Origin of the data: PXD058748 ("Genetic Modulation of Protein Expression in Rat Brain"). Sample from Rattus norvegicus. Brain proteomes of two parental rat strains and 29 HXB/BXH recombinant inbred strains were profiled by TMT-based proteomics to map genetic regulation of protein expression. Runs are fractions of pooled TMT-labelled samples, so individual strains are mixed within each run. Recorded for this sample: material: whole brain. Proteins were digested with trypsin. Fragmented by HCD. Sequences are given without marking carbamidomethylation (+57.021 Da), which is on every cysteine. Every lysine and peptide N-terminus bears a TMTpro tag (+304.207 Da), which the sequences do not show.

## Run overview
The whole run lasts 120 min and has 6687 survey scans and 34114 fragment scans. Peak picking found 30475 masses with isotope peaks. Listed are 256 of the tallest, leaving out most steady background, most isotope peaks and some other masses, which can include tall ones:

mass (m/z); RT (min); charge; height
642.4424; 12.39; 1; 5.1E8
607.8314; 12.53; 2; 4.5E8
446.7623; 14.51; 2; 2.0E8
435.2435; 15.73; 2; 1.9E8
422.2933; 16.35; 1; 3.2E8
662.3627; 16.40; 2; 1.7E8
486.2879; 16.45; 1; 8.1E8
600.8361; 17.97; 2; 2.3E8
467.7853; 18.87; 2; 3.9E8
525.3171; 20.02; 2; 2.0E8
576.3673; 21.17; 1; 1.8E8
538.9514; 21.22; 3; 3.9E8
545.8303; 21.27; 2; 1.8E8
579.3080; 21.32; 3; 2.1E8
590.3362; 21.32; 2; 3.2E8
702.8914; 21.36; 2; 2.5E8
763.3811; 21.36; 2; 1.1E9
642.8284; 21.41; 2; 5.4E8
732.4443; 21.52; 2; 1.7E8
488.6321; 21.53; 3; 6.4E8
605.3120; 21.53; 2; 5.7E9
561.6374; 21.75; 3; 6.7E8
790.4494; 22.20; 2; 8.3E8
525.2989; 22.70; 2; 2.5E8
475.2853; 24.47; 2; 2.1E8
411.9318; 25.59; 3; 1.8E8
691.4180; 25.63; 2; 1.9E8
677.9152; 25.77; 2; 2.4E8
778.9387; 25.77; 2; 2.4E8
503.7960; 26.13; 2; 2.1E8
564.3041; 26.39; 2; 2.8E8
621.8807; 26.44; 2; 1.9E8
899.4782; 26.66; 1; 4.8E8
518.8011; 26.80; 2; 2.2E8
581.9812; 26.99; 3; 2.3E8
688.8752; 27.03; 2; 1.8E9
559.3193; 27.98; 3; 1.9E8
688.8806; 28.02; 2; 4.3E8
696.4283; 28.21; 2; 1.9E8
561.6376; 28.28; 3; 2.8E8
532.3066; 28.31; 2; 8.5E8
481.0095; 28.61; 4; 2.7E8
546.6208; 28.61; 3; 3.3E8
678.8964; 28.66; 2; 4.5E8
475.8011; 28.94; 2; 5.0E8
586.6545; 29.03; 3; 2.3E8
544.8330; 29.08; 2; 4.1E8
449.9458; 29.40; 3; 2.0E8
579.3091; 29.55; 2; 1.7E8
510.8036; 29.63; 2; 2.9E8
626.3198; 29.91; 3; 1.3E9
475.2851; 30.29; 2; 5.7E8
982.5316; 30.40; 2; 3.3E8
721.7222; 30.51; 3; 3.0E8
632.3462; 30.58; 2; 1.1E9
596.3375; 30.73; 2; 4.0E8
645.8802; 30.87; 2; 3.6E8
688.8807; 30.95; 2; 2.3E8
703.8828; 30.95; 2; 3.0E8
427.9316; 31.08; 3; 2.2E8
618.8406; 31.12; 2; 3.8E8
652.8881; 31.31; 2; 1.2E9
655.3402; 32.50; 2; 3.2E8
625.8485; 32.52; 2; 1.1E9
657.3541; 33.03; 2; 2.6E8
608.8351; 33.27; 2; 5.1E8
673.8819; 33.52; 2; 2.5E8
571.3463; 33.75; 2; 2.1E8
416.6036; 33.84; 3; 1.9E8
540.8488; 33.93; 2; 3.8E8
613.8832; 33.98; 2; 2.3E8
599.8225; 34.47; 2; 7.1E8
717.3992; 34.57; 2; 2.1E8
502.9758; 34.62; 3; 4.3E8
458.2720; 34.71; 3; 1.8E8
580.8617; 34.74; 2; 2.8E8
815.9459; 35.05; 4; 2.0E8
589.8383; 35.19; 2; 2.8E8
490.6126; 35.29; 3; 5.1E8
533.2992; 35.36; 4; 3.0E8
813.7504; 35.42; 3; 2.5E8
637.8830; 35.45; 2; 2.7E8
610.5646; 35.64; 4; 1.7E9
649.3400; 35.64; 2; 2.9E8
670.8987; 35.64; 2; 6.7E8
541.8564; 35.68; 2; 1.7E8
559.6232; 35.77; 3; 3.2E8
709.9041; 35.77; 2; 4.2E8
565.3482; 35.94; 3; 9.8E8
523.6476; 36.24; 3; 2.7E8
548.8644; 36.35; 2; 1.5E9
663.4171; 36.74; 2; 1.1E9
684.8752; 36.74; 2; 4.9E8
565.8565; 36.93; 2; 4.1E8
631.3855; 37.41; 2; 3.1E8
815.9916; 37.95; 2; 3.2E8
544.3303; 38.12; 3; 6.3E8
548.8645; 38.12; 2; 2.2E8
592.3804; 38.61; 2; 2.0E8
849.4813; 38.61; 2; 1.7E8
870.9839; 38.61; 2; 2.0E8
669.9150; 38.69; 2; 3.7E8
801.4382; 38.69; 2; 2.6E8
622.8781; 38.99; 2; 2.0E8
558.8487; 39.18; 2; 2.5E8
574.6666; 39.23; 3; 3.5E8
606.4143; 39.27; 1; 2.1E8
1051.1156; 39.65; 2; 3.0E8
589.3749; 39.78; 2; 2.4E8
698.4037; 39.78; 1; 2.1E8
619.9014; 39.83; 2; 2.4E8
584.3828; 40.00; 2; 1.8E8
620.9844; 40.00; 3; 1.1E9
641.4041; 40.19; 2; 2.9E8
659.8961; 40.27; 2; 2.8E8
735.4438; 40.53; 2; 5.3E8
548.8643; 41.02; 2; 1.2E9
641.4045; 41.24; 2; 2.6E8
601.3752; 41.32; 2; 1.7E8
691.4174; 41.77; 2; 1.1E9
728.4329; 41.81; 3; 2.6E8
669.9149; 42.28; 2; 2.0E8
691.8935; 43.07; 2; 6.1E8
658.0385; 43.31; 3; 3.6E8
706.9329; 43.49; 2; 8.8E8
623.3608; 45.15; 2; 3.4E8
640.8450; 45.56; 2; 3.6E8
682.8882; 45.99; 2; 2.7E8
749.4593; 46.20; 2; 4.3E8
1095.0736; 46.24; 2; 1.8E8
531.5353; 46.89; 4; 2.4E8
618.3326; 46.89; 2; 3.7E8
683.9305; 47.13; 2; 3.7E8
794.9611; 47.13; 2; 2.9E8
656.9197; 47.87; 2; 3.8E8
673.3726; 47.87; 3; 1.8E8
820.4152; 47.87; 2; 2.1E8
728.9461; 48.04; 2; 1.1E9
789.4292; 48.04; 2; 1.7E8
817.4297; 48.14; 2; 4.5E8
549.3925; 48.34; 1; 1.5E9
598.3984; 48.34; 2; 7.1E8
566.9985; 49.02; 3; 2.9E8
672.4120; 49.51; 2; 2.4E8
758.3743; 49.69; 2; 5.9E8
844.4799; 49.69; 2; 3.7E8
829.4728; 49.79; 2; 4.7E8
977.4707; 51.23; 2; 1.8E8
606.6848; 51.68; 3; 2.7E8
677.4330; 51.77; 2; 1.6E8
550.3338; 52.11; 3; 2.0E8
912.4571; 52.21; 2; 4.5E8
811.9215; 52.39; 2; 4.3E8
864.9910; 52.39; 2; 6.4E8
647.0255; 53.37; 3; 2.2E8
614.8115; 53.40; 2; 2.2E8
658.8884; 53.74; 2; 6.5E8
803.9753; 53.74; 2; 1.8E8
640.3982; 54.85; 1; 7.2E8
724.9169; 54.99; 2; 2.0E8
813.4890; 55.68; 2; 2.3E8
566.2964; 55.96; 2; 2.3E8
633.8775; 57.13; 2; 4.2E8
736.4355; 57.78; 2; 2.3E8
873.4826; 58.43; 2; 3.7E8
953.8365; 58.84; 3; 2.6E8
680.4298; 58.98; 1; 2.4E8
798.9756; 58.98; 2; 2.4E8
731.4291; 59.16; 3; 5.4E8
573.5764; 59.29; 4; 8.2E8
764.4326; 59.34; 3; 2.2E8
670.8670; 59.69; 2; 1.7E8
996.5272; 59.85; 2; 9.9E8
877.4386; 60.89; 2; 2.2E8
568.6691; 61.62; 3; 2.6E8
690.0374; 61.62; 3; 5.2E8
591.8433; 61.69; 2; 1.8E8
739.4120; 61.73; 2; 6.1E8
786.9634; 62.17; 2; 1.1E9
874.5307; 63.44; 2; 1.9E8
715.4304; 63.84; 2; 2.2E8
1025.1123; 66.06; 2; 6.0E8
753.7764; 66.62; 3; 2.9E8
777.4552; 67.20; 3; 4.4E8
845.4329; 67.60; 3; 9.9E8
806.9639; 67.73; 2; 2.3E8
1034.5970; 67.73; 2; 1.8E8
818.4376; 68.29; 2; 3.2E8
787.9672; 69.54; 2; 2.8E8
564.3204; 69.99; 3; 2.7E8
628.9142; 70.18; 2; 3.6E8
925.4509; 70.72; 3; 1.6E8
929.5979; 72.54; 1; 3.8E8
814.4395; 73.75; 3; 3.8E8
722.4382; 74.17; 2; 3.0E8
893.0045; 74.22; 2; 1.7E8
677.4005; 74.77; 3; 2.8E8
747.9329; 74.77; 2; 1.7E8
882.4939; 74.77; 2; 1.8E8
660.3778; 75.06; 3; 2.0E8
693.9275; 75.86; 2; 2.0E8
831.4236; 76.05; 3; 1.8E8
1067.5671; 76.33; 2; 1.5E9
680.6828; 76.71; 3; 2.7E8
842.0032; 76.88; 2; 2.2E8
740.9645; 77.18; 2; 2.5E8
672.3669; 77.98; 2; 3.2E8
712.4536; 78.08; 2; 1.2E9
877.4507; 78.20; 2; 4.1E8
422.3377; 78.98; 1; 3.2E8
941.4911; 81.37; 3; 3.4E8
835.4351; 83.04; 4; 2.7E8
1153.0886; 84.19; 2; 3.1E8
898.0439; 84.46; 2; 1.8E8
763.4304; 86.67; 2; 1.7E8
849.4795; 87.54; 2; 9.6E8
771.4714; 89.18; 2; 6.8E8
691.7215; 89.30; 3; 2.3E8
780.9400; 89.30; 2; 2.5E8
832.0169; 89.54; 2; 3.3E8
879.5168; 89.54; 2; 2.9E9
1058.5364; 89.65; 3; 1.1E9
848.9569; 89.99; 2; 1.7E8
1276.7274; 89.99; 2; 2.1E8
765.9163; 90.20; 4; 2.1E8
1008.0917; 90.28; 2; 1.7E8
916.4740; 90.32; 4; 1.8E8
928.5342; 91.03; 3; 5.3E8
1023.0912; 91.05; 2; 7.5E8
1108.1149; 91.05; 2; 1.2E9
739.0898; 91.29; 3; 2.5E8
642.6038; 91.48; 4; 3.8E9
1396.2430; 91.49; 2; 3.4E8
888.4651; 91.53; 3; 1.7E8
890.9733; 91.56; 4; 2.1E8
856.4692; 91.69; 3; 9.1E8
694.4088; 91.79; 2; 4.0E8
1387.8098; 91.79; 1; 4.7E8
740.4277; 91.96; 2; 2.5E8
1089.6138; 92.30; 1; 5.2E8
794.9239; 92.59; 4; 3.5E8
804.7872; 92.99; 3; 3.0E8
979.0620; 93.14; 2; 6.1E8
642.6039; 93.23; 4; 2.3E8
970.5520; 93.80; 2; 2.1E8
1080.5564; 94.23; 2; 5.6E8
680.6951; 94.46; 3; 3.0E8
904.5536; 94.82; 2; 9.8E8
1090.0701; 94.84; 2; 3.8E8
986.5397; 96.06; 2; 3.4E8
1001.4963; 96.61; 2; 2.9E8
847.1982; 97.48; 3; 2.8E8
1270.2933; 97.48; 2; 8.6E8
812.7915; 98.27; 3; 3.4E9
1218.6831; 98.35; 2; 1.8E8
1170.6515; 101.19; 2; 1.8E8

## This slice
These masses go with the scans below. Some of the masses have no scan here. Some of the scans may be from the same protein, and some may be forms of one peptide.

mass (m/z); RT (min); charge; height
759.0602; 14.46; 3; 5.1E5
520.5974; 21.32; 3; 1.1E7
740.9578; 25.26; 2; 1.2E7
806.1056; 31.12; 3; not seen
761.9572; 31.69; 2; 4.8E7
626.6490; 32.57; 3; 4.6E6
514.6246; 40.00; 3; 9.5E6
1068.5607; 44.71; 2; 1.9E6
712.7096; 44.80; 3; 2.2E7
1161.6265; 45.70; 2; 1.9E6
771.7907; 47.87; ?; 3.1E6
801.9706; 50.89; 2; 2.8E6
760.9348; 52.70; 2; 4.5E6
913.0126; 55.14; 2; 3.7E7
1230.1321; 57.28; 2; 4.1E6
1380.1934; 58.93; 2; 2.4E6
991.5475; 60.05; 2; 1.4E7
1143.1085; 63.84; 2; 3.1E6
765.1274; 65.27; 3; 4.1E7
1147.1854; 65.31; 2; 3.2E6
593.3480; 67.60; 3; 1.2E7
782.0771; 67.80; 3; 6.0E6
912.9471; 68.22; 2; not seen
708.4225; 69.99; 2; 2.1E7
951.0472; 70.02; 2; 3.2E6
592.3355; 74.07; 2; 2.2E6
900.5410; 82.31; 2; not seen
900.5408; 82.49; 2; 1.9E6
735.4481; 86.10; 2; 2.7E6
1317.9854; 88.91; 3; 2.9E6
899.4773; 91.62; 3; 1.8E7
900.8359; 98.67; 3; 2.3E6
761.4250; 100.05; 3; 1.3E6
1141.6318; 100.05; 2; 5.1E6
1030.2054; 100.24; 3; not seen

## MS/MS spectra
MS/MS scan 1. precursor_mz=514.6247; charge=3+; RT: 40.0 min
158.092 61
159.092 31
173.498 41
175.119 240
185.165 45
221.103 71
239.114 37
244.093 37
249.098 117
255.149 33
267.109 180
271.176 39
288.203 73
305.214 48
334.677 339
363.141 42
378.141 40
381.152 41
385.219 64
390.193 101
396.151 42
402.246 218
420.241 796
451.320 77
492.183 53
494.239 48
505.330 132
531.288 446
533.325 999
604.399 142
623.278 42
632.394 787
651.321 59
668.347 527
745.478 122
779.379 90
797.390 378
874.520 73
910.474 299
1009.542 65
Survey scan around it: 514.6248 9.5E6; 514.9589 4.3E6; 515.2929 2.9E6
Labelled peaks: 175.119 is y1+ | 288.203 is y2+ | 402.246 is y3+ | 531.288 is y4+ | 668.347 is y5+ | 334.677 is y5++ | 797.390 is y6+ | 910.474 is y7+ | 1009.542 is y8+ | 420.241 is b1+ | 533.325 is b2+ | 632.394 is b3+ | 745.478 is b4+ | 874.520 is b5+ | 158.092 is y1-NH3+ | 271.176 is y2-NH3+ | 385.219 is y3-NH3+ | 651.321 is y5-NH3+ | 779.379 is y6-H2O+ | 390.193 is y6-H2O++ | 505.330 is a2+ | 604.399 is a3+ | 239.114 is internal EH-CO | 244.093 is internal EN | 249.098 is internal EH-H2O | 267.109 is internal EH | 363.141 is internal HEN-H2O | 378.141 is internal EHE-H2O | 381.152 is internal HEN | 396.151 is internal EHE | 494.239 is internal HENL | 305.214 is whole tag
First choice: DLVIEHENLR
Certainty: 99%
From: GRIP and coiled-coil domain-containing protein 2 (Gcc2, D3ZZL9)

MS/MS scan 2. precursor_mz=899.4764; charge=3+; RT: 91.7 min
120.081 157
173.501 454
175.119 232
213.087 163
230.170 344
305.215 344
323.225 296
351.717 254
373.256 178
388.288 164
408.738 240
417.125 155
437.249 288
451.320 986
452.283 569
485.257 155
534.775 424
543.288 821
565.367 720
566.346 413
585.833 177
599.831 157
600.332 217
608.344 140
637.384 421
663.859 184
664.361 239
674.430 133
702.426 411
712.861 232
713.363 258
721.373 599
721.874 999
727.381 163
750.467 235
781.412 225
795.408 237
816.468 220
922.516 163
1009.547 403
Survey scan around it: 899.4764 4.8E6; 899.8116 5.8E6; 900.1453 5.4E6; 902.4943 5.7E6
Labelled peaks: 451.320 is y1+ | 566.346 is y2+ | 637.384 is y3+ | 750.467 is y4+ | 922.516 is y6+ | 1009.547 is y7+ | 452.283 is b1+ | 565.367 is b2+ | 702.426 is b3+ | 351.717 is b3++ | 816.468 is b4+ | 408.738 is b4++ | 437.249 is b5++ | 543.288 is b7++ | 599.831 is b8++ | 663.859 is b9++ | 721.373 is b10++ | 534.775 is b7-NH3++ | 712.861 is b10-NH3++ | 674.430 is a3+ | 213.087 is internal PD | 120.081 is imm(F) | 305.215 is whole tag | 600.332 is b8++ iso1 | 664.361 is b9++ iso1 | 713.363 is b10-NH3++ iso1 | 721.874 is b10++ iso1
First choice: FLHNGPDLQDFVSGDLADK
Certainty: 99%
From: Lipoyl synthase, mitochondrial (Lias, Q5XIH4)

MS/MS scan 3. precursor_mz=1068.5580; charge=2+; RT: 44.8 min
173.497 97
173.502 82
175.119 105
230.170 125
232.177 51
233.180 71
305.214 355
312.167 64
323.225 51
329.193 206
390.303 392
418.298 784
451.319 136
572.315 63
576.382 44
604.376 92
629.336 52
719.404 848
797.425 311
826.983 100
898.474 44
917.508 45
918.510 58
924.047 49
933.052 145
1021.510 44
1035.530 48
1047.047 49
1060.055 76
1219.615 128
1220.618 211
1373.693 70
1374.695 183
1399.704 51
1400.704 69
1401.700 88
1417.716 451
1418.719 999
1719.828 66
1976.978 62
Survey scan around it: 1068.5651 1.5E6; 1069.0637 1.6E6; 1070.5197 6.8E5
Labelled peaks: 175.119 is y1+ | 329.193 is y3+ | 572.315 is y6+ | 629.336 is y7+ | 797.425 is y9+ | 898.474 is y10+ | 1035.530 is y11+ | 1219.615 is y13+ | 1417.716 is y15+ | 418.298 is b1+ | 604.376 is b2+ | 719.404 is b3+ | 917.508 is b5+ | 312.167 is y3-NH3+ | 1399.704 is y15-H2O+ | 390.303 is a1+ | 576.382 is a2+ | 1060.055 is parent-NH3++ | 305.214 is whole tag | 1400.704 is y15-H2O+ iso1 | 1401.700 is y15-H2O+ iso2
First choice: IWDPTPSHTPAGAATPGR
Certainty: 99%
From: Splicing factor 3B subunit 1 (Sf3b1, G3V7T6)

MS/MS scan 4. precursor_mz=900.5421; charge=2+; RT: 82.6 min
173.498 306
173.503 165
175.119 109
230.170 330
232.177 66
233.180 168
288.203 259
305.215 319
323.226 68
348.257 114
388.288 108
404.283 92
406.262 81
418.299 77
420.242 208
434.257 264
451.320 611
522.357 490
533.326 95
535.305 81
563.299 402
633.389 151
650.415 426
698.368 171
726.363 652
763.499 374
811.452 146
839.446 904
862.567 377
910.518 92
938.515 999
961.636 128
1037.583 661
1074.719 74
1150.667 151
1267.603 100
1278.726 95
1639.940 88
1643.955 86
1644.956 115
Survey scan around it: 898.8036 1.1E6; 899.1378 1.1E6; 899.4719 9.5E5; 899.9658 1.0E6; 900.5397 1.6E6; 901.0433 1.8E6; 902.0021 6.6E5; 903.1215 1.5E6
Labelled peaks: 451.320 is y1+ | 522.357 is y2+ | 650.415 is y3+ | 763.499 is y4+ | 862.567 is y5+ | 961.636 is y6+ | 1074.719 is y7+ | 434.257 is b1+ | 563.299 is b2+ | 726.363 is b3+ | 839.446 is b4+ | 938.515 is b5+ | 1037.583 is b6+ | 1150.667 is b7+ | 1278.726 is b8+ | 633.389 is y3-NH3+ | 406.262 is a1+ | 535.305 is a2+ | 698.368 is a3+ | 811.452 is a4+ | 910.518 is a5+ | 305.215 is whole tag
First choice: EEYLVVIQAK
Certainty: 99%
From: Cadherin-8 (Cdh8, O54800)

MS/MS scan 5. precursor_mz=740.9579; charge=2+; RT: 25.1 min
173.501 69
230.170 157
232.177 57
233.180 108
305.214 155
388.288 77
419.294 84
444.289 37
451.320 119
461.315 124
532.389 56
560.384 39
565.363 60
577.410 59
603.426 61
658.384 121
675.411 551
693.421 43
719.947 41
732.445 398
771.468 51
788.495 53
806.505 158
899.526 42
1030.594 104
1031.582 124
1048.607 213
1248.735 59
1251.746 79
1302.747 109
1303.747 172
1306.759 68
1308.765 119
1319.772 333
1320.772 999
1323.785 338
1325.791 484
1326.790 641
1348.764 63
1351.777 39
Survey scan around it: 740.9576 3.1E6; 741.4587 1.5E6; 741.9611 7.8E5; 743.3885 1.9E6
Labelled peaks: 451.320 is y1+ | 565.363 is y2+ | 693.421 is y3+ | 806.505 is y4+ | 461.315 is b1+ | 560.384 is b2+ | 675.411 is b3+ | 788.495 is b4+ | 1030.594 is b6+ | 658.384 is b3-NH3+ | 771.468 is b4-NH3+ | 899.526 is b5-NH3+ | 532.389 is a2+ | 732.445 is parent-NH3++ | 305.214 is whole tag
First choice: RVDIQNK
Certainty: 99%
From: Purine rich element binding protein A (Pura, A0A8I5YBE8)

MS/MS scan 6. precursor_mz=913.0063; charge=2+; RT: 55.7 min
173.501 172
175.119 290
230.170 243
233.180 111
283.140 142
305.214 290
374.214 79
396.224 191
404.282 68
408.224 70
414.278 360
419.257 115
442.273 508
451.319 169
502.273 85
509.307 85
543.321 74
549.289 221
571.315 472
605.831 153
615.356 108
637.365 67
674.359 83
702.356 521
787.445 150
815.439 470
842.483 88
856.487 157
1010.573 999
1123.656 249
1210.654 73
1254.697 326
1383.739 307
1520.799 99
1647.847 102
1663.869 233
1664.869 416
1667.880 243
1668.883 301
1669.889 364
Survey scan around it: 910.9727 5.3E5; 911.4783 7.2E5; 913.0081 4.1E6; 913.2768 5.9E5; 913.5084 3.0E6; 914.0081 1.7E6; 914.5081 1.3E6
Labelled peaks: 175.119 is y1+ | 374.214 is y3+ | 502.273 is y4+ | 615.356 is y5+ | 842.483 is y7+ | 1010.573 is y9+ | 1123.656 is y10+ | 1254.697 is y11+ | 1383.739 is y12+ | 442.273 is b1+ | 571.315 is b2+ | 702.356 is b3+ | 815.439 is b4+ | 549.289 is b7++ | 1210.654 is b8+ | 605.831 is b8++ | 414.278 is a1+ | 543.321 is a2+ | 674.359 is a3+ | 787.445 is a4+ | 283.140 is internal PAN | 396.224 is internal LPAN | 509.307 is internal PANLI | 637.365 is internal PANLIQ | 305.214 is whole tag
First choice: HEMLPANLIQAQR
Certainty: 99%
From: 6-phosphogluconate dehydrogenase, decarboxylating (Pgd, P85968)

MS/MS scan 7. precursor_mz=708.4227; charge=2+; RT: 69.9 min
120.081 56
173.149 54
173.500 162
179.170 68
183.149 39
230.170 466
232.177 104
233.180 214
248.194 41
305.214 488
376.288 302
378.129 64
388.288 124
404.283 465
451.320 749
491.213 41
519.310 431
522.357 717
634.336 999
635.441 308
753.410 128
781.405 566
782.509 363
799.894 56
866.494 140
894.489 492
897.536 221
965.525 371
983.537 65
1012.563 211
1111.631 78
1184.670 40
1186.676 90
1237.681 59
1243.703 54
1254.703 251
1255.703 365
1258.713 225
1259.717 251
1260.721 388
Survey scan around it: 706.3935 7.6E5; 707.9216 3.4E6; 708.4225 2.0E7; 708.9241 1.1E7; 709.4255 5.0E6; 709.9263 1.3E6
Labelled peaks: 451.320 is y1+ | 522.357 is y2+ | 635.441 is y3+ | 782.509 is y4+ | 897.536 is y5+ | 1012.563 is y6+ | 404.283 is b1+ | 519.310 is b2+ | 634.336 is b3+ | 781.405 is b4+ | 894.489 is b5+ | 965.525 is b6+ | 376.288 is a1+ | 753.410 is a4+ | 866.494 is a5+ | 378.129 is internal DDF | 491.213 is internal DDFL | 120.081 is imm(F) | 305.214 is whole tag
First choice: VDDFLAK
Certainty: 99%
From: 6-phosphogluconate dehydrogenase, decarboxylating (Pgd, P85968)

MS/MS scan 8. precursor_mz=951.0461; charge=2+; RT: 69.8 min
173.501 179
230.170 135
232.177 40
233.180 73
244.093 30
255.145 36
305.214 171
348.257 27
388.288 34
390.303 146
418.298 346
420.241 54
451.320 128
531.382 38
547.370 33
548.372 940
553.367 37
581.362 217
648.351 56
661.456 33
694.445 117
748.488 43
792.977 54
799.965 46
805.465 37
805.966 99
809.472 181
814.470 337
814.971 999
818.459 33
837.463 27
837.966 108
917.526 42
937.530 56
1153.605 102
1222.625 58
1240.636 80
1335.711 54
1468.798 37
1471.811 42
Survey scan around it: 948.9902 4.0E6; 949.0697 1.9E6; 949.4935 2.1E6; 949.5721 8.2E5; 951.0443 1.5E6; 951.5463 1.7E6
Labelled peaks: 451.320 is y1+ | 548.372 is y2+ | 661.456 is y3+ | 748.488 is y4+ | 418.298 is b1+ | 581.362 is b2+ | 694.445 is b3+ | 809.472 is b4+ | 937.530 is b5+ | 1153.605 is b7+ | 1240.636 is b8+ | 1222.625 is b8-H2O+ | 1335.711 is b9-H2O+ | 390.303 is a1+ | 553.367 is a2+ | 244.093 is internal DQ | 305.214 is whole tag
First choice: LYIDQTDSIPK
Certainty: 99%
From: Vascular cell adhesion protein 1 (Vcam1, P29534)

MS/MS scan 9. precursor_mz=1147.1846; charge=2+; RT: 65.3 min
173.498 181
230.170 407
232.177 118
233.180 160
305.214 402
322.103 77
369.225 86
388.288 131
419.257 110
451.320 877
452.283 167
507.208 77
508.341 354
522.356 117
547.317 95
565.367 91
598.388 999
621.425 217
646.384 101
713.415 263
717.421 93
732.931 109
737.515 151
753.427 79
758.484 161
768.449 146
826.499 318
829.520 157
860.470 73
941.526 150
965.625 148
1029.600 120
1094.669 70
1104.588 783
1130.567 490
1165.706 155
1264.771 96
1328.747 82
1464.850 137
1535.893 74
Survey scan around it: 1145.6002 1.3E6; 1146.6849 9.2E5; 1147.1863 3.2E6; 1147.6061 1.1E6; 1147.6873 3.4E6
Labelled peaks: 451.320 is y1+ | 508.341 is y2+ | 621.425 is y3+ | 758.484 is y4+ | 829.520 is y5+ | 1029.600 is y7+ | 1328.747 is y10+ | 737.515 is b1+ | 965.625 is b3+ | 1094.669 is b4+ | 1165.706 is b5+ | 1264.771 is b6+ | 1464.850 is b8+ | 732.931 is b8++ | 1535.893 is b9+ | 768.449 is b9++ | 305.214 is whole tag
First choice: KLDEAVAEAHLGK
Certainty: 99%
From: Adenosylhomocysteinase (Ahcy, P10760)

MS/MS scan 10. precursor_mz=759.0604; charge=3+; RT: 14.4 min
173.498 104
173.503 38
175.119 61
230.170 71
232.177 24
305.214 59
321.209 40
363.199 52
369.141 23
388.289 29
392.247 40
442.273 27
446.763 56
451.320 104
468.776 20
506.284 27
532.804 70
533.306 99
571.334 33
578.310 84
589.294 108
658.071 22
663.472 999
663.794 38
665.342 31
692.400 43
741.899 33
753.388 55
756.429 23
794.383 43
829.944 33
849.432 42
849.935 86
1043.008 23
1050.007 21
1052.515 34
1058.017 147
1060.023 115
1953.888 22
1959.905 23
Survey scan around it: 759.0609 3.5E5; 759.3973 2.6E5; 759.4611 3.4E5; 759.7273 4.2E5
Labelled peaks: 175.119 is y1+ | 363.199 is y3+ | 589.294 is y5+ | 849.432 is y13++ | 392.247 is b1+ | 578.310 is b3+ | 665.342 is b4+ | 794.383 is b5+ | 753.388 is parent-NH3+++ | 305.214 is whole tag
First choice: SADSEANTSSKPESTR
Certainty: 90%
From: General transcription factor 3C polypeptide 1 (Gtf3c1, Q63505)

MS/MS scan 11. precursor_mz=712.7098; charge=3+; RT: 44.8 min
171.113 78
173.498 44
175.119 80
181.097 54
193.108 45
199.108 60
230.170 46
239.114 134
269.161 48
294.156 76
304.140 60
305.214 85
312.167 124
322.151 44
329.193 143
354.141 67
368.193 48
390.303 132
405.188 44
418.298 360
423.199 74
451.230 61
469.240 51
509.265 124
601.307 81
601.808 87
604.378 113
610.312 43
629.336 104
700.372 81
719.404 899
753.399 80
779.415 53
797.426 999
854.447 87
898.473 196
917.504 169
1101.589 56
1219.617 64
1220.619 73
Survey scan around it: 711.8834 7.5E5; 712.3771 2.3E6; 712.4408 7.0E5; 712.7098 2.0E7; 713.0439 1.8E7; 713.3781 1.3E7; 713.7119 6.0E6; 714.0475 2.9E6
The same neutral mass as scan 3, in a different charge state and at about the same time. The peaks in common include that scan's b3+, b5+, y1+, y3+, y7+, y9+, y10+ and y13+.
Labelled peaks: 175.119 is y1+ | 329.193 is y3+ | 629.336 is y7+ | 700.372 is y8+ | 797.426 is y9+ | 898.473 is y10+ | 1219.617 is y13+ | 610.312 is y13++ | 418.298 is b1+ | 604.378 is b2+ | 719.404 is b3+ | 917.504 is b5+ | 1101.589 is b7+ | 312.167 is y3-NH3+ | 779.415 is y9-H2O+ | 509.265 is y11-H2O++ | 601.307 is y13-H2O++ | 390.303 is a1+ | 171.113 is internal PT-CO | 181.097 is internal PT-H2O | 199.108 is internal PT | 239.114 is internal HT | 304.140 is internal PSH-H2O | 322.151 is internal PSH | 368.193 is internal PAGAA | 423.199 is internal TPSH | 469.240 is internal PAGAAT | 305.214 is whole tag | 601.808 is y13-H2O++ iso1 | 1220.619 is y13+ iso1
First choice: IWDPTPSHTPAGAATPGR
Certainty: 99%
From: Splicing factor 3B subunit 1 (Sf3b1, G3V7T6)

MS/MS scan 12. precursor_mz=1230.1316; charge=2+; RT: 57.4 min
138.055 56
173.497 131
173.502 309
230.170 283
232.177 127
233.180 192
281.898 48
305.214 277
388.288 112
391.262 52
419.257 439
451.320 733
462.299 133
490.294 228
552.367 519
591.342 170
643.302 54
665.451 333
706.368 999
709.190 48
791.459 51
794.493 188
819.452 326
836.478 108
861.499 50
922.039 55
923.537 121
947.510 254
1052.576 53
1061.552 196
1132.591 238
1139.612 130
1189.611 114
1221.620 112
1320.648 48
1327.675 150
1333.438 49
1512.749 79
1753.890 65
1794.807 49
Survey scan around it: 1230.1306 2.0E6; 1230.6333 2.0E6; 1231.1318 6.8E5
Labelled peaks: 451.320 is y1+ | 552.367 is y2+ | 665.451 is y3+ | 794.493 is y4+ | 923.537 is y5+ | 1052.576 is y6+ | 1139.612 is y7+ | 1327.675 is y9+ | 1512.749 is y11+ | 1753.890 is y13+ | 419.257 is b1+ | 490.294 is b2+ | 591.342 is b3+ | 706.368 is b4+ | 819.452 is b5+ | 947.510 is b6+ | 1061.552 is b7+ | 1132.591 is b8+ | 1189.611 is b9+ | 1320.648 is b10+ | 1794.807 is b14+ | 391.262 is a1+ | 462.299 is a2+ | 791.459 is a5+ | 1221.620 is parent-NH3++ | 305.214 is whole tag
First choice: NATDLQNAGMSEEELTK
Certainty: 99%
From: Peroxisomal biogenesis factor 19 (rCG_20208, A6JG24)

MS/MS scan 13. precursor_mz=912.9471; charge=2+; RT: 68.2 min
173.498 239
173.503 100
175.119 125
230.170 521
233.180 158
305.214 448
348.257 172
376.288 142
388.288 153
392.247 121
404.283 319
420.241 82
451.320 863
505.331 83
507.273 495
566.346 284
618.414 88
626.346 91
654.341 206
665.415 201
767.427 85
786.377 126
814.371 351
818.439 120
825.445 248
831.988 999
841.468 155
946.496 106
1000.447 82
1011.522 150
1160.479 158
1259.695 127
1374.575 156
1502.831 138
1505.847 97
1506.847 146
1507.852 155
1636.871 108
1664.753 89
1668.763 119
Labelled peaks: 451.320 is y1+ | 566.346 is y2+ | 665.415 is y3+ | 825.445 is y4+ | 1011.522 is y5+ | 392.247 is b1+ | 507.273 is b2+ | 654.341 is b3+ | 814.371 is b4+ | 1000.447 is b5+ | 1160.479 is b6+ | 1374.575 is b8+ | 626.346 is a3+ | 786.377 is a4+ | 305.214 is whole tag
First choice: SDFCWCVDK
Certainty: 99%
From: Nidogen-2 (Nid2, B5DFC9)

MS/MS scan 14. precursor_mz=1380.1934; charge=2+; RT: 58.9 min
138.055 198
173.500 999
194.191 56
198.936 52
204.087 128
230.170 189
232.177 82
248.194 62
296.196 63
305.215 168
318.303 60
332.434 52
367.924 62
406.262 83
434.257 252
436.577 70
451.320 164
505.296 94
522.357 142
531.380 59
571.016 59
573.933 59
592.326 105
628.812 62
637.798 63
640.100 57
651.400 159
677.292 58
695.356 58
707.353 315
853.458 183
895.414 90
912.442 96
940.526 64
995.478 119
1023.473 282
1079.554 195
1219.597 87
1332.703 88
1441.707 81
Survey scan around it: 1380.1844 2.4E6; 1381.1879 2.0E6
Labelled peaks: 451.320 is y1+ | 522.357 is y2+ | 651.400 is y3+ | 853.458 is y5+ | 1079.554 is y7+ | 1441.707 is y10+ | 434.257 is b1+ | 505.296 is b2+ | 592.326 is b3+ | 707.353 is b4+ | 895.414 is b6+ | 1023.473 is b7+ | 1219.597 is b9+ | 406.262 is a1+ | 995.478 is a7+ | 296.196 is internal PVV | 305.215 is whole tag
First choice: EASDMGQPVVFSQPESDEAK
Certainty: 99%
From: NUBP iron-sulfur cluster assembly factor like (Nubpl, A0A8I6ARC8)

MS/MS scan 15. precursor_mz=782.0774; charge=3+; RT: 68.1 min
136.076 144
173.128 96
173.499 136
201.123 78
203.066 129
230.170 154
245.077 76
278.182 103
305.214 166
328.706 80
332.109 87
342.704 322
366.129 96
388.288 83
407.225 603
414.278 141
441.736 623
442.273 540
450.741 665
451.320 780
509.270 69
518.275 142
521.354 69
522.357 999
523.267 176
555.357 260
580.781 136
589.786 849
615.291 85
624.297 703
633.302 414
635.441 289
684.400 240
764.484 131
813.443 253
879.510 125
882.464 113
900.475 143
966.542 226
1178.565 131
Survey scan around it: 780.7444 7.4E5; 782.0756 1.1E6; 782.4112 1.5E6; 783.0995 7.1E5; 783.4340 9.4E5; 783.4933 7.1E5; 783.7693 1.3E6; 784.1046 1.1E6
Labelled peaks: 451.320 is y1+ | 522.357 is y2+ | 635.441 is y3+ | 764.484 is y4+ | 879.510 is y5+ | 966.542 is y6+ | 442.273 is b1+ | 555.357 is b2+ | 278.182 is b2++ | 684.400 is b3+ | 342.704 is b3++ | 813.443 is b4+ | 407.225 is b4++ | 900.475 is b5+ | 450.741 is b5++ | 1178.565 is b7+ | 589.786 is b7++ | 633.302 is b8++ | 882.464 is b5-H2O+ | 441.736 is b5-H2O++ | 523.267 is b6-H2O++ | 580.781 is b7-H2O++ | 624.297 is b8-H2O++ | 414.278 is a1+ | 173.128 is internal SL-CO | 201.123 is internal SL | 203.066 is internal DS | 245.077 is internal DE | 332.109 is internal SDE | 366.129 is internal SYD | 136.076 is imm(Y) | 305.214 is whole tag
First choice: HLEESYDSLSDELAK
Certainty: 99%
From: Kinesin heavy chain isoform 5A (Kif5a, Q6QLM7)

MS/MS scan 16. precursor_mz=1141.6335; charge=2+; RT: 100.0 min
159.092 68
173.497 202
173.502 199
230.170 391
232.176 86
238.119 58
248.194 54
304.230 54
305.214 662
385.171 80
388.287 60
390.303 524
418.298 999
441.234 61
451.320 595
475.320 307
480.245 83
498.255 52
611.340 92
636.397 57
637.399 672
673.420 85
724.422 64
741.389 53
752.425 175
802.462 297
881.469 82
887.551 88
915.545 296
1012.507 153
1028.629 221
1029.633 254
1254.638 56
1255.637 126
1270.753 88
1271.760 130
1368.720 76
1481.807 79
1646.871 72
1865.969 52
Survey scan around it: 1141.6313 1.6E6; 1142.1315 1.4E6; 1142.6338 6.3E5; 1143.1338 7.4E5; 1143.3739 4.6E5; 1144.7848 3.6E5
Labelled peaks: 451.320 is y1+ | 637.399 is y2+ | 752.425 is y3+ | 881.469 is y4+ | 1012.507 is y5+ | 1254.638 is y7+ | 418.298 is b1+ | 475.320 is b2+ | 673.420 is b4+ | 802.462 is b5+ | 915.545 is b6+ | 1028.629 is b7+ | 1270.753 is b9+ | 390.303 is a1+ | 887.551 is a6+ | 385.171 is internal GPTE | 441.234 is internal PTEL | 159.092 is imm(W) | 305.214 is whole tag | 1029.633 is b7+ iso1 | 1271.760 is b9+ iso1
First choice: IGPTELLIEMEDWK
Certainty: 99%
From: Fibrinogen beta chain (Fgb, P14480)

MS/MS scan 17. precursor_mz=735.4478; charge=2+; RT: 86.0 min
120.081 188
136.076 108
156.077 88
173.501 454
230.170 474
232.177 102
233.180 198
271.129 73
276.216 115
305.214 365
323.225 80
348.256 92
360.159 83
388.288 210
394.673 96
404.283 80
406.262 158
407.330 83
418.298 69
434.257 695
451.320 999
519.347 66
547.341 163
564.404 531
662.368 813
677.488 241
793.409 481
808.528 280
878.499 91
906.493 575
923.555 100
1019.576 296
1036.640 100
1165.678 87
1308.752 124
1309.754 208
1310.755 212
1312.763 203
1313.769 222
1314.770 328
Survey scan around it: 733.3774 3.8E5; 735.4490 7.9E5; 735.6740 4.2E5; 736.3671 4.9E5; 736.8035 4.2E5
Labelled peaks: 451.320 is y1+ | 564.404 is y2+ | 677.488 is y3+ | 808.528 is y4+ | 923.555 is y5+ | 1036.640 is y6+ | 434.257 is b1+ | 547.341 is b2+ | 662.368 is b3+ | 793.409 is b4+ | 906.493 is b5+ | 1019.576 is b6+ | 406.262 is a1+ | 519.347 is a2+ | 878.499 is a5+ | 360.159 is internal IDM | 305.214 is whole tag
First choice: EIDMLLK
Certainty: 99%
From: Programmed cell death protein 4 (Pdcd4, Q9JID1)

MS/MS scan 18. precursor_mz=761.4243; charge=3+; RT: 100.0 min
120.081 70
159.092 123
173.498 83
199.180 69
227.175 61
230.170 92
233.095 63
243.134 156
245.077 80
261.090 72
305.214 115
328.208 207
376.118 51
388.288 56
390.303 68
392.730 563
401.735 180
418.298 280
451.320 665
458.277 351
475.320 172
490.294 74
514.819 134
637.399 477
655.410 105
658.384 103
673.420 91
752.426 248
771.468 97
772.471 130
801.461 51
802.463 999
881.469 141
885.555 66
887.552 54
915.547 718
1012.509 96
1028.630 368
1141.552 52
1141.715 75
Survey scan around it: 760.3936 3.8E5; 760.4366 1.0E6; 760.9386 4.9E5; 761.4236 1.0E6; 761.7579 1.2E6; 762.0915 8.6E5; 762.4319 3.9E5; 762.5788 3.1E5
Same neutral mass as scan 16, in a different charge state and at about the same time. The peaks in common include scan 16's b5+, b6+, b7+, y1+, y2+, y3+, y4+ and y5+.
Labelled peaks: 451.320 is y1+ | 637.399 is y2+ | 752.426 is y3+ | 881.469 is y4+ | 1012.509 is y5+ | 1141.552 is y6+ | 418.298 is b1+ | 475.320 is b2+ | 673.420 is b4+ | 802.463 is b5+ | 915.547 is b6+ | 1028.630 is b7+ | 1141.715 is b8+ | 655.410 is b4-H2O+ | 390.303 is a1+ | 887.552 is a6+ | 199.180 is internal LL-CO | 227.175 is internal LL | 233.095 is internal EM-CO | 243.134 is internal EL | 245.077 is internal ED | 261.090 is internal EM | 376.118 is internal MED | 159.092 is imm(W) | 305.214 is whole tag
First choice: IGPTELLIEMEDWK
Certainty: 99%
From: Fibrinogen beta chain (Fgb, P14480)

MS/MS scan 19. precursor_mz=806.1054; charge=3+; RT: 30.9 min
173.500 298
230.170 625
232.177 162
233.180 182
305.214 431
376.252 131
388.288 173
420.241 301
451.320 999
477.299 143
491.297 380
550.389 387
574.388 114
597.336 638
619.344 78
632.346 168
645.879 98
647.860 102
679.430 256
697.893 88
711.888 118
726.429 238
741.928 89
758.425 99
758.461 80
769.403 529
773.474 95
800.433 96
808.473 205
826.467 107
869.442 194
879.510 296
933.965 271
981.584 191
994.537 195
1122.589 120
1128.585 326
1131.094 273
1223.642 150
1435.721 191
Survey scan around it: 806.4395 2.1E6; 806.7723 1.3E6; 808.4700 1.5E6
Labelled peaks: 451.320 is y1+ | 550.389 is y2+ | 679.430 is y3+ | 808.473 is y4+ | 879.510 is y5+ | 994.537 is y6+ | 1122.589 is y7+ | 1223.642 is y8+ | 1435.721 is y10+ | 420.241 is b1+ | 981.584 is b3+ | 491.297 is b3++ | 597.336 is b5++ | 647.860 is b6++ | 711.888 is b7++ | 769.403 is b8++ | 869.442 is b10++ | 933.965 is b11++ | 800.433 is parent-NH3+++ | 305.214 is whole tag
First choice: DKEPDTQDAEEVK
Certainty: 99%
From: Kinesin heavy chain isoform 5A (Kif5a, Q6QLM7)

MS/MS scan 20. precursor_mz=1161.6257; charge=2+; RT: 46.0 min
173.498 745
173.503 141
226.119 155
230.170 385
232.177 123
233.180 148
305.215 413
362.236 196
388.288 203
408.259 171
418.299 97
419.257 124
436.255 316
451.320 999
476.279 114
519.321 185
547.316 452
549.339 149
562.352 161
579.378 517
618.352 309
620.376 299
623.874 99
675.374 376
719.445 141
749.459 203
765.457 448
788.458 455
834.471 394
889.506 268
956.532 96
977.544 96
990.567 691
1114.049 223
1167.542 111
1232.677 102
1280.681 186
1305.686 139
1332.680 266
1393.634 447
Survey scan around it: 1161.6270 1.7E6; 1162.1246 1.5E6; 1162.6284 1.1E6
Labelled peaks: 451.320 is y1+ | 579.378 is y2+ | 765.457 is y3+ | 990.567 is y5+ | 1232.677 is y8+ | 362.236 is b1+ | 419.257 is b2+ | 476.279 is b3+ | 547.316 is b4+ | 618.352 is b5+ | 675.374 is b6+ | 788.458 is b7+ | 889.506 is b8+ | 1332.680 is b14+ | 562.352 is y2-NH3+ | 519.321 is a4+ | 226.119 is internal QP | 305.215 is whole tag
First choice: GGGAAGLTSGGGGQPQWQK
Certainty: 99%
From: SH2B adapter protein 1 (Sh2b1, Q62985)

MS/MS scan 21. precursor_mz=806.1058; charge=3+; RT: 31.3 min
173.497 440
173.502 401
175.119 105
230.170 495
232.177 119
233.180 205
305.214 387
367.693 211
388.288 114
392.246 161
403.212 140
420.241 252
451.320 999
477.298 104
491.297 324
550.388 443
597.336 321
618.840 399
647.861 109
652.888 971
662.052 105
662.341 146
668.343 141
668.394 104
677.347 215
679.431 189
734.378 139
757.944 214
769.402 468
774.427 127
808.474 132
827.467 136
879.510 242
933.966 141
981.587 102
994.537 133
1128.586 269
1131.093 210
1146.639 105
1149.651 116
The same precursor as scan 19 and at about the same time. Recurring here: that scan's b8++, b11++, y1+, y2+, y3+, y4+, y5+ and y6+.
Labelled peaks: 451.320 is y1+ | 550.388 is y2+ | 679.431 is y3+ | 808.474 is y4+ | 879.510 is y5+ | 994.537 is y6+ | 420.241 is b1+ | 981.587 is b3+ | 491.297 is b3++ | 597.336 is b5++ | 647.861 is b6++ | 769.402 is b8++ | 933.966 is b11++ | 392.246 is a1+ | 774.427 is internal KEPD | 305.214 is whole tag
First choice: DKEPDTQDAEEVK
Certainty: 99%
From: Kinesin heavy chain isoform 5A (Kif5a, Q6QLM7)

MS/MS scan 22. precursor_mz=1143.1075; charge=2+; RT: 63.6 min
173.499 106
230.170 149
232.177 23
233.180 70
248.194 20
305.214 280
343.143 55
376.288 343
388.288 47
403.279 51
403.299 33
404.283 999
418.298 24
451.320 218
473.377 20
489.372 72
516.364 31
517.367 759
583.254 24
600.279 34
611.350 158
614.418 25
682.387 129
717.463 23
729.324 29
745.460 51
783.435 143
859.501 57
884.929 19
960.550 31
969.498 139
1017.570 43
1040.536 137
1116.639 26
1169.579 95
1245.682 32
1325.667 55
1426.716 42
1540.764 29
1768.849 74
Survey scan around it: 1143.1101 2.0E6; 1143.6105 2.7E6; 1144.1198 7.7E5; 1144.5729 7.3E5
Labelled peaks: 451.320 is y1+ | 611.350 is y2+ | 682.387 is y3+ | 783.435 is y4+ | 969.498 is y6+ | 1040.536 is y7+ | 1169.579 is y8+ | 1325.667 is y10+ | 1426.716 is y11+ | 1540.764 is y12+ | 1768.849 is y14+ | 884.929 is y14++ | 404.283 is b1+ | 517.367 is b2+ | 614.418 is b3+ | 745.460 is b4+ | 859.501 is b5+ | 960.550 is b6+ | 1017.570 is b7+ | 1116.639 is b8+ | 1245.682 is b9+ | 376.288 is a1+ | 489.372 is a2+ | 717.463 is a4+ | 343.143 is internal PMN | 600.279 is internal PMNTGV | 305.214 is whole tag
First choice: VLPMNTGVEAGETACK
Certainty: 99%
From: Ornithine aminotransferase, mitochondrial (Oat, P04182)

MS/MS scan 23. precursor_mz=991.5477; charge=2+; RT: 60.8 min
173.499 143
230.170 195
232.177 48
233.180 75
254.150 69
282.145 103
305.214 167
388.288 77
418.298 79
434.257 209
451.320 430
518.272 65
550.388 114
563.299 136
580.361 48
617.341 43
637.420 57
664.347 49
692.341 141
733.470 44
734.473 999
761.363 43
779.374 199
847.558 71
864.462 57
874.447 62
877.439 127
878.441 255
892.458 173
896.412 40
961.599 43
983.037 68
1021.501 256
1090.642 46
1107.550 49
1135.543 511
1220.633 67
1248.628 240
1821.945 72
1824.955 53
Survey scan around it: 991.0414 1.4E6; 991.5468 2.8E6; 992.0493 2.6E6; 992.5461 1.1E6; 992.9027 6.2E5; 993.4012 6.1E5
Labelled peaks: 451.320 is y1+ | 550.388 is y2+ | 637.420 is y3+ | 734.473 is y4+ | 847.558 is y5+ | 961.599 is y6+ | 1090.642 is y7+ | 434.257 is b1+ | 563.299 is b2+ | 692.341 is b3+ | 779.374 is b4+ | 892.458 is b5+ | 1021.501 is b6+ | 1135.543 is b7+ | 1248.628 is b8+ | 761.363 is b4-H2O+ | 874.447 is b5-H2O+ | 664.347 is a3+ | 864.462 is a5+ | 1107.550 is a7+ | 1220.633 is a8+ | 983.037 is parent-NH3++ | 305.214 is whole tag
First choice: EEESLENIPSVK
Certainty: 99%
From: Rab3 GTPase-activating protein catalytic subunit (rCG_46526, A6IBW4)

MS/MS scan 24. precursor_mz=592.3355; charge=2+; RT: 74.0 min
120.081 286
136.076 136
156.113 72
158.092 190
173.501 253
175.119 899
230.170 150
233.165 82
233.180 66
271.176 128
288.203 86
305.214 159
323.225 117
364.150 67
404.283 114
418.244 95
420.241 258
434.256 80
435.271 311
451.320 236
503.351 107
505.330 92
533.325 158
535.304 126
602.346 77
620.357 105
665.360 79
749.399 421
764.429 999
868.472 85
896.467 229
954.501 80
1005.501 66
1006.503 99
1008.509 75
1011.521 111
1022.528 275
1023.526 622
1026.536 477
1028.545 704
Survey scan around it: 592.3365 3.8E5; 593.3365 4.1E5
Labelled peaks: 175.119 is y1+ | 288.203 is y2+ | 435.271 is y3+ | 764.429 is y6+ | 420.241 is b1+ | 533.325 is b2+ | 620.357 is b3+ | 749.399 is b4+ | 896.467 is b5+ | 158.092 is y1-NH3+ | 271.176 is y2-NH3+ | 418.244 is y3-NH3+ | 602.346 is b3-H2O+ | 505.330 is a2+ | 868.472 is a5+ | 364.150 is internal SEF | 120.081 is imm(F) | 305.214 is whole tag
First choice: DLSEFLR
Certainty: 98%
From: Carboxypeptidase D (Cpd, Q9JHW1)

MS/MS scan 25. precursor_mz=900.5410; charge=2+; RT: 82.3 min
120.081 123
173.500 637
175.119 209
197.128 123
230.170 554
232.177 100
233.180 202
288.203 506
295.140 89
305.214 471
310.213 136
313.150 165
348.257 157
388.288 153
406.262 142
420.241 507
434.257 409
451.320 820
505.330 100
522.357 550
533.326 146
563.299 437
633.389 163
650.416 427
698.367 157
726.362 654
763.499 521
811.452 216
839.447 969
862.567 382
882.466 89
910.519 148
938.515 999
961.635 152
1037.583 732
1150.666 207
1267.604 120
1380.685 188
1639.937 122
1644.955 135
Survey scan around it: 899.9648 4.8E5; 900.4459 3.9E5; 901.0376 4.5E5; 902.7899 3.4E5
Same precursor as scan 4 and at about the same time. Recurring here: scan 4's b6+, b7+, y1+, y2+, y3+, y4+, y5+ and y6+.
Labelled peaks: 451.320 is y1+ | 522.357 is y2+ | 650.416 is y3+ | 763.499 is y4+ | 862.567 is y5+ | 961.635 is y6+ | 434.257 is b1+ | 563.299 is b2+ | 726.362 is b3+ | 839.447 is b4+ | 938.515 is b5+ | 1037.583 is b6+ | 1150.666 is b7+ | 505.330 is y2-NH3+ | 633.389 is y3-NH3+ | 406.262 is a1+ | 698.367 is a3+ | 811.452 is a4+ | 910.519 is a5+ | 305.214 is whole tag
First choice: EEYLVVIQAK
Certainty: 99%
From: Cadherin-8 (Cdh8, O54800)

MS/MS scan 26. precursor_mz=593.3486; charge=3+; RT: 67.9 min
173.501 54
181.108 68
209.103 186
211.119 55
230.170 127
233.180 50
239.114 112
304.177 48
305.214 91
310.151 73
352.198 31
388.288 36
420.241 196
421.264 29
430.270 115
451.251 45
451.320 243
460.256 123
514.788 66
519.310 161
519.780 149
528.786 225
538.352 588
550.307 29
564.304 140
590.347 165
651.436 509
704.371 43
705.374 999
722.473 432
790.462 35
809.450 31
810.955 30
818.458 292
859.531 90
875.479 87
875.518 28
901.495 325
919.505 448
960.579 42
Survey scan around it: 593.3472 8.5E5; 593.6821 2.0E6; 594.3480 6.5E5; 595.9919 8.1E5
Labelled peaks: 451.320 is y1+ | 538.352 is y2+ | 651.436 is y3+ | 722.473 is y4+ | 859.531 is y5+ | 430.270 is y5++ | 960.579 is y6+ | 420.241 is b1+ | 519.310 is b2+ | 590.347 is b3+ | 705.374 is b4+ | 818.458 is b5+ | 919.505 is b6+ | 528.786 is b7++ | 564.304 is b8++ | 421.264 is y5-H2O++ | 901.495 is b6-H2O+ | 519.780 is b7-H2O++ | 790.462 is a5+ | 181.108 is internal HA-CO | 209.103 is internal HA | 211.119 is internal TH-CO | 239.114 is internal TH | 310.151 is internal THA | 352.198 is internal ITH | 305.214 is whole tag
First choice: DVADITHALSK
Certainty: 99%
From: Rab3 GTPase-activating protein catalytic subunit (rCG_46526, A6IBW4)

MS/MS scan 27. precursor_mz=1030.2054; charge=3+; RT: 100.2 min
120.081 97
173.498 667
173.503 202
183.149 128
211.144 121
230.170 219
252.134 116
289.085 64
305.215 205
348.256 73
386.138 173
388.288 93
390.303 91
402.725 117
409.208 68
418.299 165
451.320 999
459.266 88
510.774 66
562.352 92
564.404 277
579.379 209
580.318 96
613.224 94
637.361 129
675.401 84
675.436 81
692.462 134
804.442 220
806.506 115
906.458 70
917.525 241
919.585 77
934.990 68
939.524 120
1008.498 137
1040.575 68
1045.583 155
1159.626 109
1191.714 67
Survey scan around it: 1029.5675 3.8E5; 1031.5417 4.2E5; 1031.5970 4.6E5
Labelled peaks: 451.320 is y1+ | 579.379 is y2+ | 692.462 is y3+ | 939.524 is y5+ | 1040.575 is y6+ | 418.299 is b1+ | 675.401 is b3+ | 804.442 is b4+ | 917.525 is b5+ | 1045.583 is b6+ | 1159.626 is b7+ | 562.352 is y2-NH3+ | 675.436 is y3-NH3+ | 390.303 is a1+ | 120.081 is imm(F) | 305.215 is whole tag
First choice: LQEEIQNITAAFEEQTSCLQK
Certainty: 99%
From: GRIP and coiled-coil domain-containing protein 2 (Gcc2, D3ZZL9)

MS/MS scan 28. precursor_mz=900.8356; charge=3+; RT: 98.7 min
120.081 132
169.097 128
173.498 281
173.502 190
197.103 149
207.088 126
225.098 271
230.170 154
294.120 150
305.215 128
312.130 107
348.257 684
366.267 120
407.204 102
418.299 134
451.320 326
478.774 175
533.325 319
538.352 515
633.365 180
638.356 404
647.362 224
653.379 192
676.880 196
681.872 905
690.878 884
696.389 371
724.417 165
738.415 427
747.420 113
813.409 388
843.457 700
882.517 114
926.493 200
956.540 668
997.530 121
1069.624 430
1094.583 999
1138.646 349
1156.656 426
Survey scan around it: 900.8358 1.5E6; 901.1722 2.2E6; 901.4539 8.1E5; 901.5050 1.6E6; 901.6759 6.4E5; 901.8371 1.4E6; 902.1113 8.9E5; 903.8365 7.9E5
Labelled peaks: 451.320 is y1+ | 538.352 is y2+ | 653.379 is y3+ | 813.409 is y4+ | 407.204 is y4++ | 926.493 is y5+ | 997.530 is y6+ | 1094.583 is y7+ | 418.299 is b1+ | 533.325 is b2+ | 696.389 is b3+ | 843.457 is b4+ | 956.540 is b5+ | 1069.624 is b6+ | 1156.656 is b7+ | 647.362 is b8++ | 690.878 is b9++ | 747.420 is b10++ | 1138.646 is b7-H2O+ | 638.356 is b8-H2O++ | 681.872 is b9-H2O++ | 738.415 is b10-H2O++ | 169.097 is internal PA | 197.103 is internal SH-CO | 207.088 is internal SH-H2O | 225.098 is internal SH | 294.120 is internal SHS-H2O | 312.130 is internal SHS | 120.081 is imm(F) | 305.215 is whole tag
First choice: LDYFLLSHSLLPALCDSK
Certainty: 99%
From: DNA repair nuclease/redox regulator APEX1 (Apex1, P43138)

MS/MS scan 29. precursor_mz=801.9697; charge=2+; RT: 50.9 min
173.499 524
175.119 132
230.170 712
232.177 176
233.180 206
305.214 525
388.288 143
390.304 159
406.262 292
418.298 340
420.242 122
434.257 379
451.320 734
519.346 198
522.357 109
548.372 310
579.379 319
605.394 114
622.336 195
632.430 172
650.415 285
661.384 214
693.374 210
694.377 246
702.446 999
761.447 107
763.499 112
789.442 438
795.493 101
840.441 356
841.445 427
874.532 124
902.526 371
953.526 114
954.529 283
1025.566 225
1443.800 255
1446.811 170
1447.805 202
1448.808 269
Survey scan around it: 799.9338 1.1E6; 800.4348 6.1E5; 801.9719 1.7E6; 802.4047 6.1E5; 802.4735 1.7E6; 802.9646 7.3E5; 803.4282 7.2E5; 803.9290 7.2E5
Labelled peaks: 451.320 is y1+ | 522.357 is y2+ | 579.379 is y3+ | 650.415 is y4+ | 763.499 is y5+ | 434.257 is b1+ | 622.336 is b3+ | 693.374 is b4+ | 840.441 is b5+ | 953.526 is b6+ | 406.262 is a1+ | 305.214 is whole tag
First choice: ETSAFIAGAK
Certainty: 99%
From: Activating signal cointegrator 1 complex subunit 3 (Ascc3, F1LPQ2)

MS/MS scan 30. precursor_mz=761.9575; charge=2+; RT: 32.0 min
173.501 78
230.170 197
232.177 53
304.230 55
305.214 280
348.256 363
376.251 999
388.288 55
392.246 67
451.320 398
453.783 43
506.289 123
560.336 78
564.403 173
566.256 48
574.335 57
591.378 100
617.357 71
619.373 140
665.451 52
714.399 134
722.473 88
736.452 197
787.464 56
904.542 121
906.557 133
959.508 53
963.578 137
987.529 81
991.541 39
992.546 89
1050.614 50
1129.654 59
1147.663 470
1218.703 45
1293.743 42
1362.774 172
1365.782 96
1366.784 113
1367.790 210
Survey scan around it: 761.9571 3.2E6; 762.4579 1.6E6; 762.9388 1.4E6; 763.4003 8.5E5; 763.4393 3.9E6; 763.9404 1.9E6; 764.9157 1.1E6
Labelled peaks: 451.320 is y1+ | 736.452 is y4+ | 904.542 is y6+ | 392.246 is b1+ | 506.289 is b2+ | 619.373 is b3+ | 787.464 is b5+ | 591.378 is a3+ | 305.214 is whole tag
First choice: SNLPAPSTK
Certainty: 70%
Could also be: SLNPQDIK 30%
From: Family with sequence similarity 135, member A (Fam135a, A0A8I5ZQV8), if the peptide is right

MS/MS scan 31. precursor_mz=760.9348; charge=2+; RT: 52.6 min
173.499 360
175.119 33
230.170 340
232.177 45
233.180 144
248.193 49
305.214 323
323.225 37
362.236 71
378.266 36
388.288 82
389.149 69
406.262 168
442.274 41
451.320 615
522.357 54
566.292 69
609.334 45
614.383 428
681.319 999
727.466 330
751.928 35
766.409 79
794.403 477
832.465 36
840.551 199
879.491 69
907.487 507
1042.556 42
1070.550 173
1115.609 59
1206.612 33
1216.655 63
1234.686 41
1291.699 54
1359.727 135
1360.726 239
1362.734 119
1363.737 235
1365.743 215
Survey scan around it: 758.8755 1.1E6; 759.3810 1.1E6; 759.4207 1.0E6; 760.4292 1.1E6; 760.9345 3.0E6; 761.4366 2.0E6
Labelled peaks: 451.320 is y1+ | 614.383 is y2+ | 727.466 is y3+ | 840.551 is y4+ | 1115.609 is y6+ | 406.262 is b1+ | 566.292 is b2+ | 681.319 is b3+ | 794.403 is b4+ | 907.487 is b5+ | 1070.550 is b6+ | 378.266 is a1+ | 766.409 is a4+ | 879.491 is a5+ | 1042.556 is a6+ | 751.928 is parent-H2O++ | 389.149 is internal CDI | 305.214 is whole tag
First choice: TCDILYK
Certainty: 99%
From: Sphingosine 1-phosphate receptor 1 (S1pr1, P48303)

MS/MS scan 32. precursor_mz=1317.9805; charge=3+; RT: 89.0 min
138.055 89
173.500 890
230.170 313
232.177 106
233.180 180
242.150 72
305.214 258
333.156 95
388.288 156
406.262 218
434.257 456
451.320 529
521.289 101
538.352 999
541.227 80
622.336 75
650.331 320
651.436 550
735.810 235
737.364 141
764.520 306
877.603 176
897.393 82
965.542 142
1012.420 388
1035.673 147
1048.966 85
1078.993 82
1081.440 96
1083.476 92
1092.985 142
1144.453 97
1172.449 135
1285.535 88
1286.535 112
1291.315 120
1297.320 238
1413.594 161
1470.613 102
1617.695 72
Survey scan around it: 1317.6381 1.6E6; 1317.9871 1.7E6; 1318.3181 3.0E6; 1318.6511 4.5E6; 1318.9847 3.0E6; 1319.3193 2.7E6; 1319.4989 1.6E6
Labelled peaks: 451.320 is y1+ | 538.352 is y2+ | 651.436 is y3+ | 764.520 is y4+ | 877.603 is y5+ | 1035.673 is y7+ | 434.257 is b1+ | 521.289 is b2+ | 650.331 is b3+ | 737.364 is b4+ | 897.393 is b5+ | 1012.420 is b6+ | 1172.449 is b7+ | 1285.535 is b8+ | 1413.594 is b9+ | 1470.613 is b10+ | 1617.695 is b11+ | 1048.966 is b15++ | 1083.476 is b16-H2O++ | 406.262 is a1+ | 622.336 is a3+ | 1144.453 is a7+ | 242.150 is internal LQ | 333.156 is internal QGF | 305.214 is whole tag | 1286.535 is b8+ iso1
First choice: ESESCDCLQGFQLTHSLGGGTGSGM[+15.9949]GTLLISK
Certainty: 99%
From: Tubulin beta-2A chain (Tubb2a, P85108) (or a close relative)

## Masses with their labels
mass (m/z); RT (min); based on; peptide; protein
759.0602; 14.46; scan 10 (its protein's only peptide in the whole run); SADSEANTSSKPESTR; Gtf3c1 (rests on one peptide)
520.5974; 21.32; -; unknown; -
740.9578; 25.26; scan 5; RVDIQNK; Pura
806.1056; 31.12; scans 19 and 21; DKEPDTQDAEEVK; Kif5a
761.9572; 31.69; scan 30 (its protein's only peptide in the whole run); SNLPAPSTK (uncertain); Fam135a, if the peptide is right (rests on one peptide)
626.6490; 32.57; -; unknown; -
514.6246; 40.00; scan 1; DLVIEHENLR; Gcc2
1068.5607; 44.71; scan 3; IWDPTPSHTPAGAATPGR; Sf3b1
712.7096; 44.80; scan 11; IWDPTPSHTPAGAATPGR; Sf3b1
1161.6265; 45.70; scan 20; GGGAAGLTSGGGGQPQWQK; Sh2b1
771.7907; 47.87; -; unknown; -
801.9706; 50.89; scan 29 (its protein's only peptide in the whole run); ETSAFIAGAK; Ascc3 (rests on one peptide)
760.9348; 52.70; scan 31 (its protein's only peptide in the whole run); TCDILYK; S1pr1 (rests on one peptide)
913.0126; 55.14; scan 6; HEMLPANLIQAQR; Pgd
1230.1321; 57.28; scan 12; NATDLQNAGMSEEELTK; Peroxisomal biogenesis factor 19 (A6JG24)
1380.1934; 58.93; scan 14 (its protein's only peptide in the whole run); EASDMGQPVVFSQPESDEAK; Nubpl (rests on one peptide)
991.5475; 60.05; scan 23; EEESLENIPSVK; Rab3 GTPase-activating protein catalytic subunit (A6IBW4)
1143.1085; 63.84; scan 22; VLPMNTGVEAGETACK; Oat
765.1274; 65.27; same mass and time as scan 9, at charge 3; KLDEAVAEAHLGK; Ahcy
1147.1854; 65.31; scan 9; KLDEAVAEAHLGK; Ahcy
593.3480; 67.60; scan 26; DVADITHALSK; Rab3 GTPase-activating protein catalytic subunit (A6IBW4)
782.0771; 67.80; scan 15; HLEESYDSLSDELAK; Kif5a
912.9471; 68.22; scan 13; SDFCWCVDK; Nid2
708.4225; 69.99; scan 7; VDDFLAK; Pgd
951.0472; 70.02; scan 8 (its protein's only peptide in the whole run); LYIDQTDSIPK; Vcam1 (rests on one peptide)
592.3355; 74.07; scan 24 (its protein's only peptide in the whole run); DLSEFLR; Cpd (rests on one peptide)
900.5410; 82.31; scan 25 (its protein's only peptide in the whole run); EEYLVVIQAK; Cdh8 (rests on one peptide)
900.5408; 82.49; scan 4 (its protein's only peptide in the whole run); EEYLVVIQAK; Cdh8 (rests on one peptide)
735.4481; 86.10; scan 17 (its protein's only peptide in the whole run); EIDMLLK; Pdcd4 (rests on one peptide)
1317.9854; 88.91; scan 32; ESESCDCLQGFQLTHSLGGGTGSGM[+15.9949]GTLLISK; Tubb2a (or a close relative)
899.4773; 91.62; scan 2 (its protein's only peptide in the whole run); FLHNGPDLQDFVSGDLADK; Lias (rests on one peptide)
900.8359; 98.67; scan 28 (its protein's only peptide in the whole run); LDYFLLSHSLLPALCDSK; Apex1 (rests on one peptide)
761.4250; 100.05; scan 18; IGPTELLIEMEDWK; Fgb
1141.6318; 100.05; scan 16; IGPTELLIEMEDWK; Fgb
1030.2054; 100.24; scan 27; LQEEIQNITAAFEEQTSCLQK; Gcc2

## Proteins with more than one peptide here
- Scans 1 and 27: 2 peptides of GRIP and coiled-coil domain-containing protein 2 (Gcc2, D3ZZL9). These scans cover residues 182-202 and 890-899 of its 1679 residues.
- Scans 6 and 7: 2 peptides of 6-phosphogluconate dehydrogenase, decarboxylating (Pgd, P85968). These scans cover residues 39-45 and 435-447 of its 483 residues.
- Scans 15, 19 and 21: 2 peptides of Kinesin heavy chain isoform 5A (Kif5a, Q6QLM7). These scans cover residues 656-670 and 684-696 of its 1027 residues.
- Scans 23 and 26: 2 peptides of Rab3 GTPase-activating protein catalytic subunit (rCG_46526, A6IBW4). These scans cover residues 181-191 and 619-630 of its 806 residues.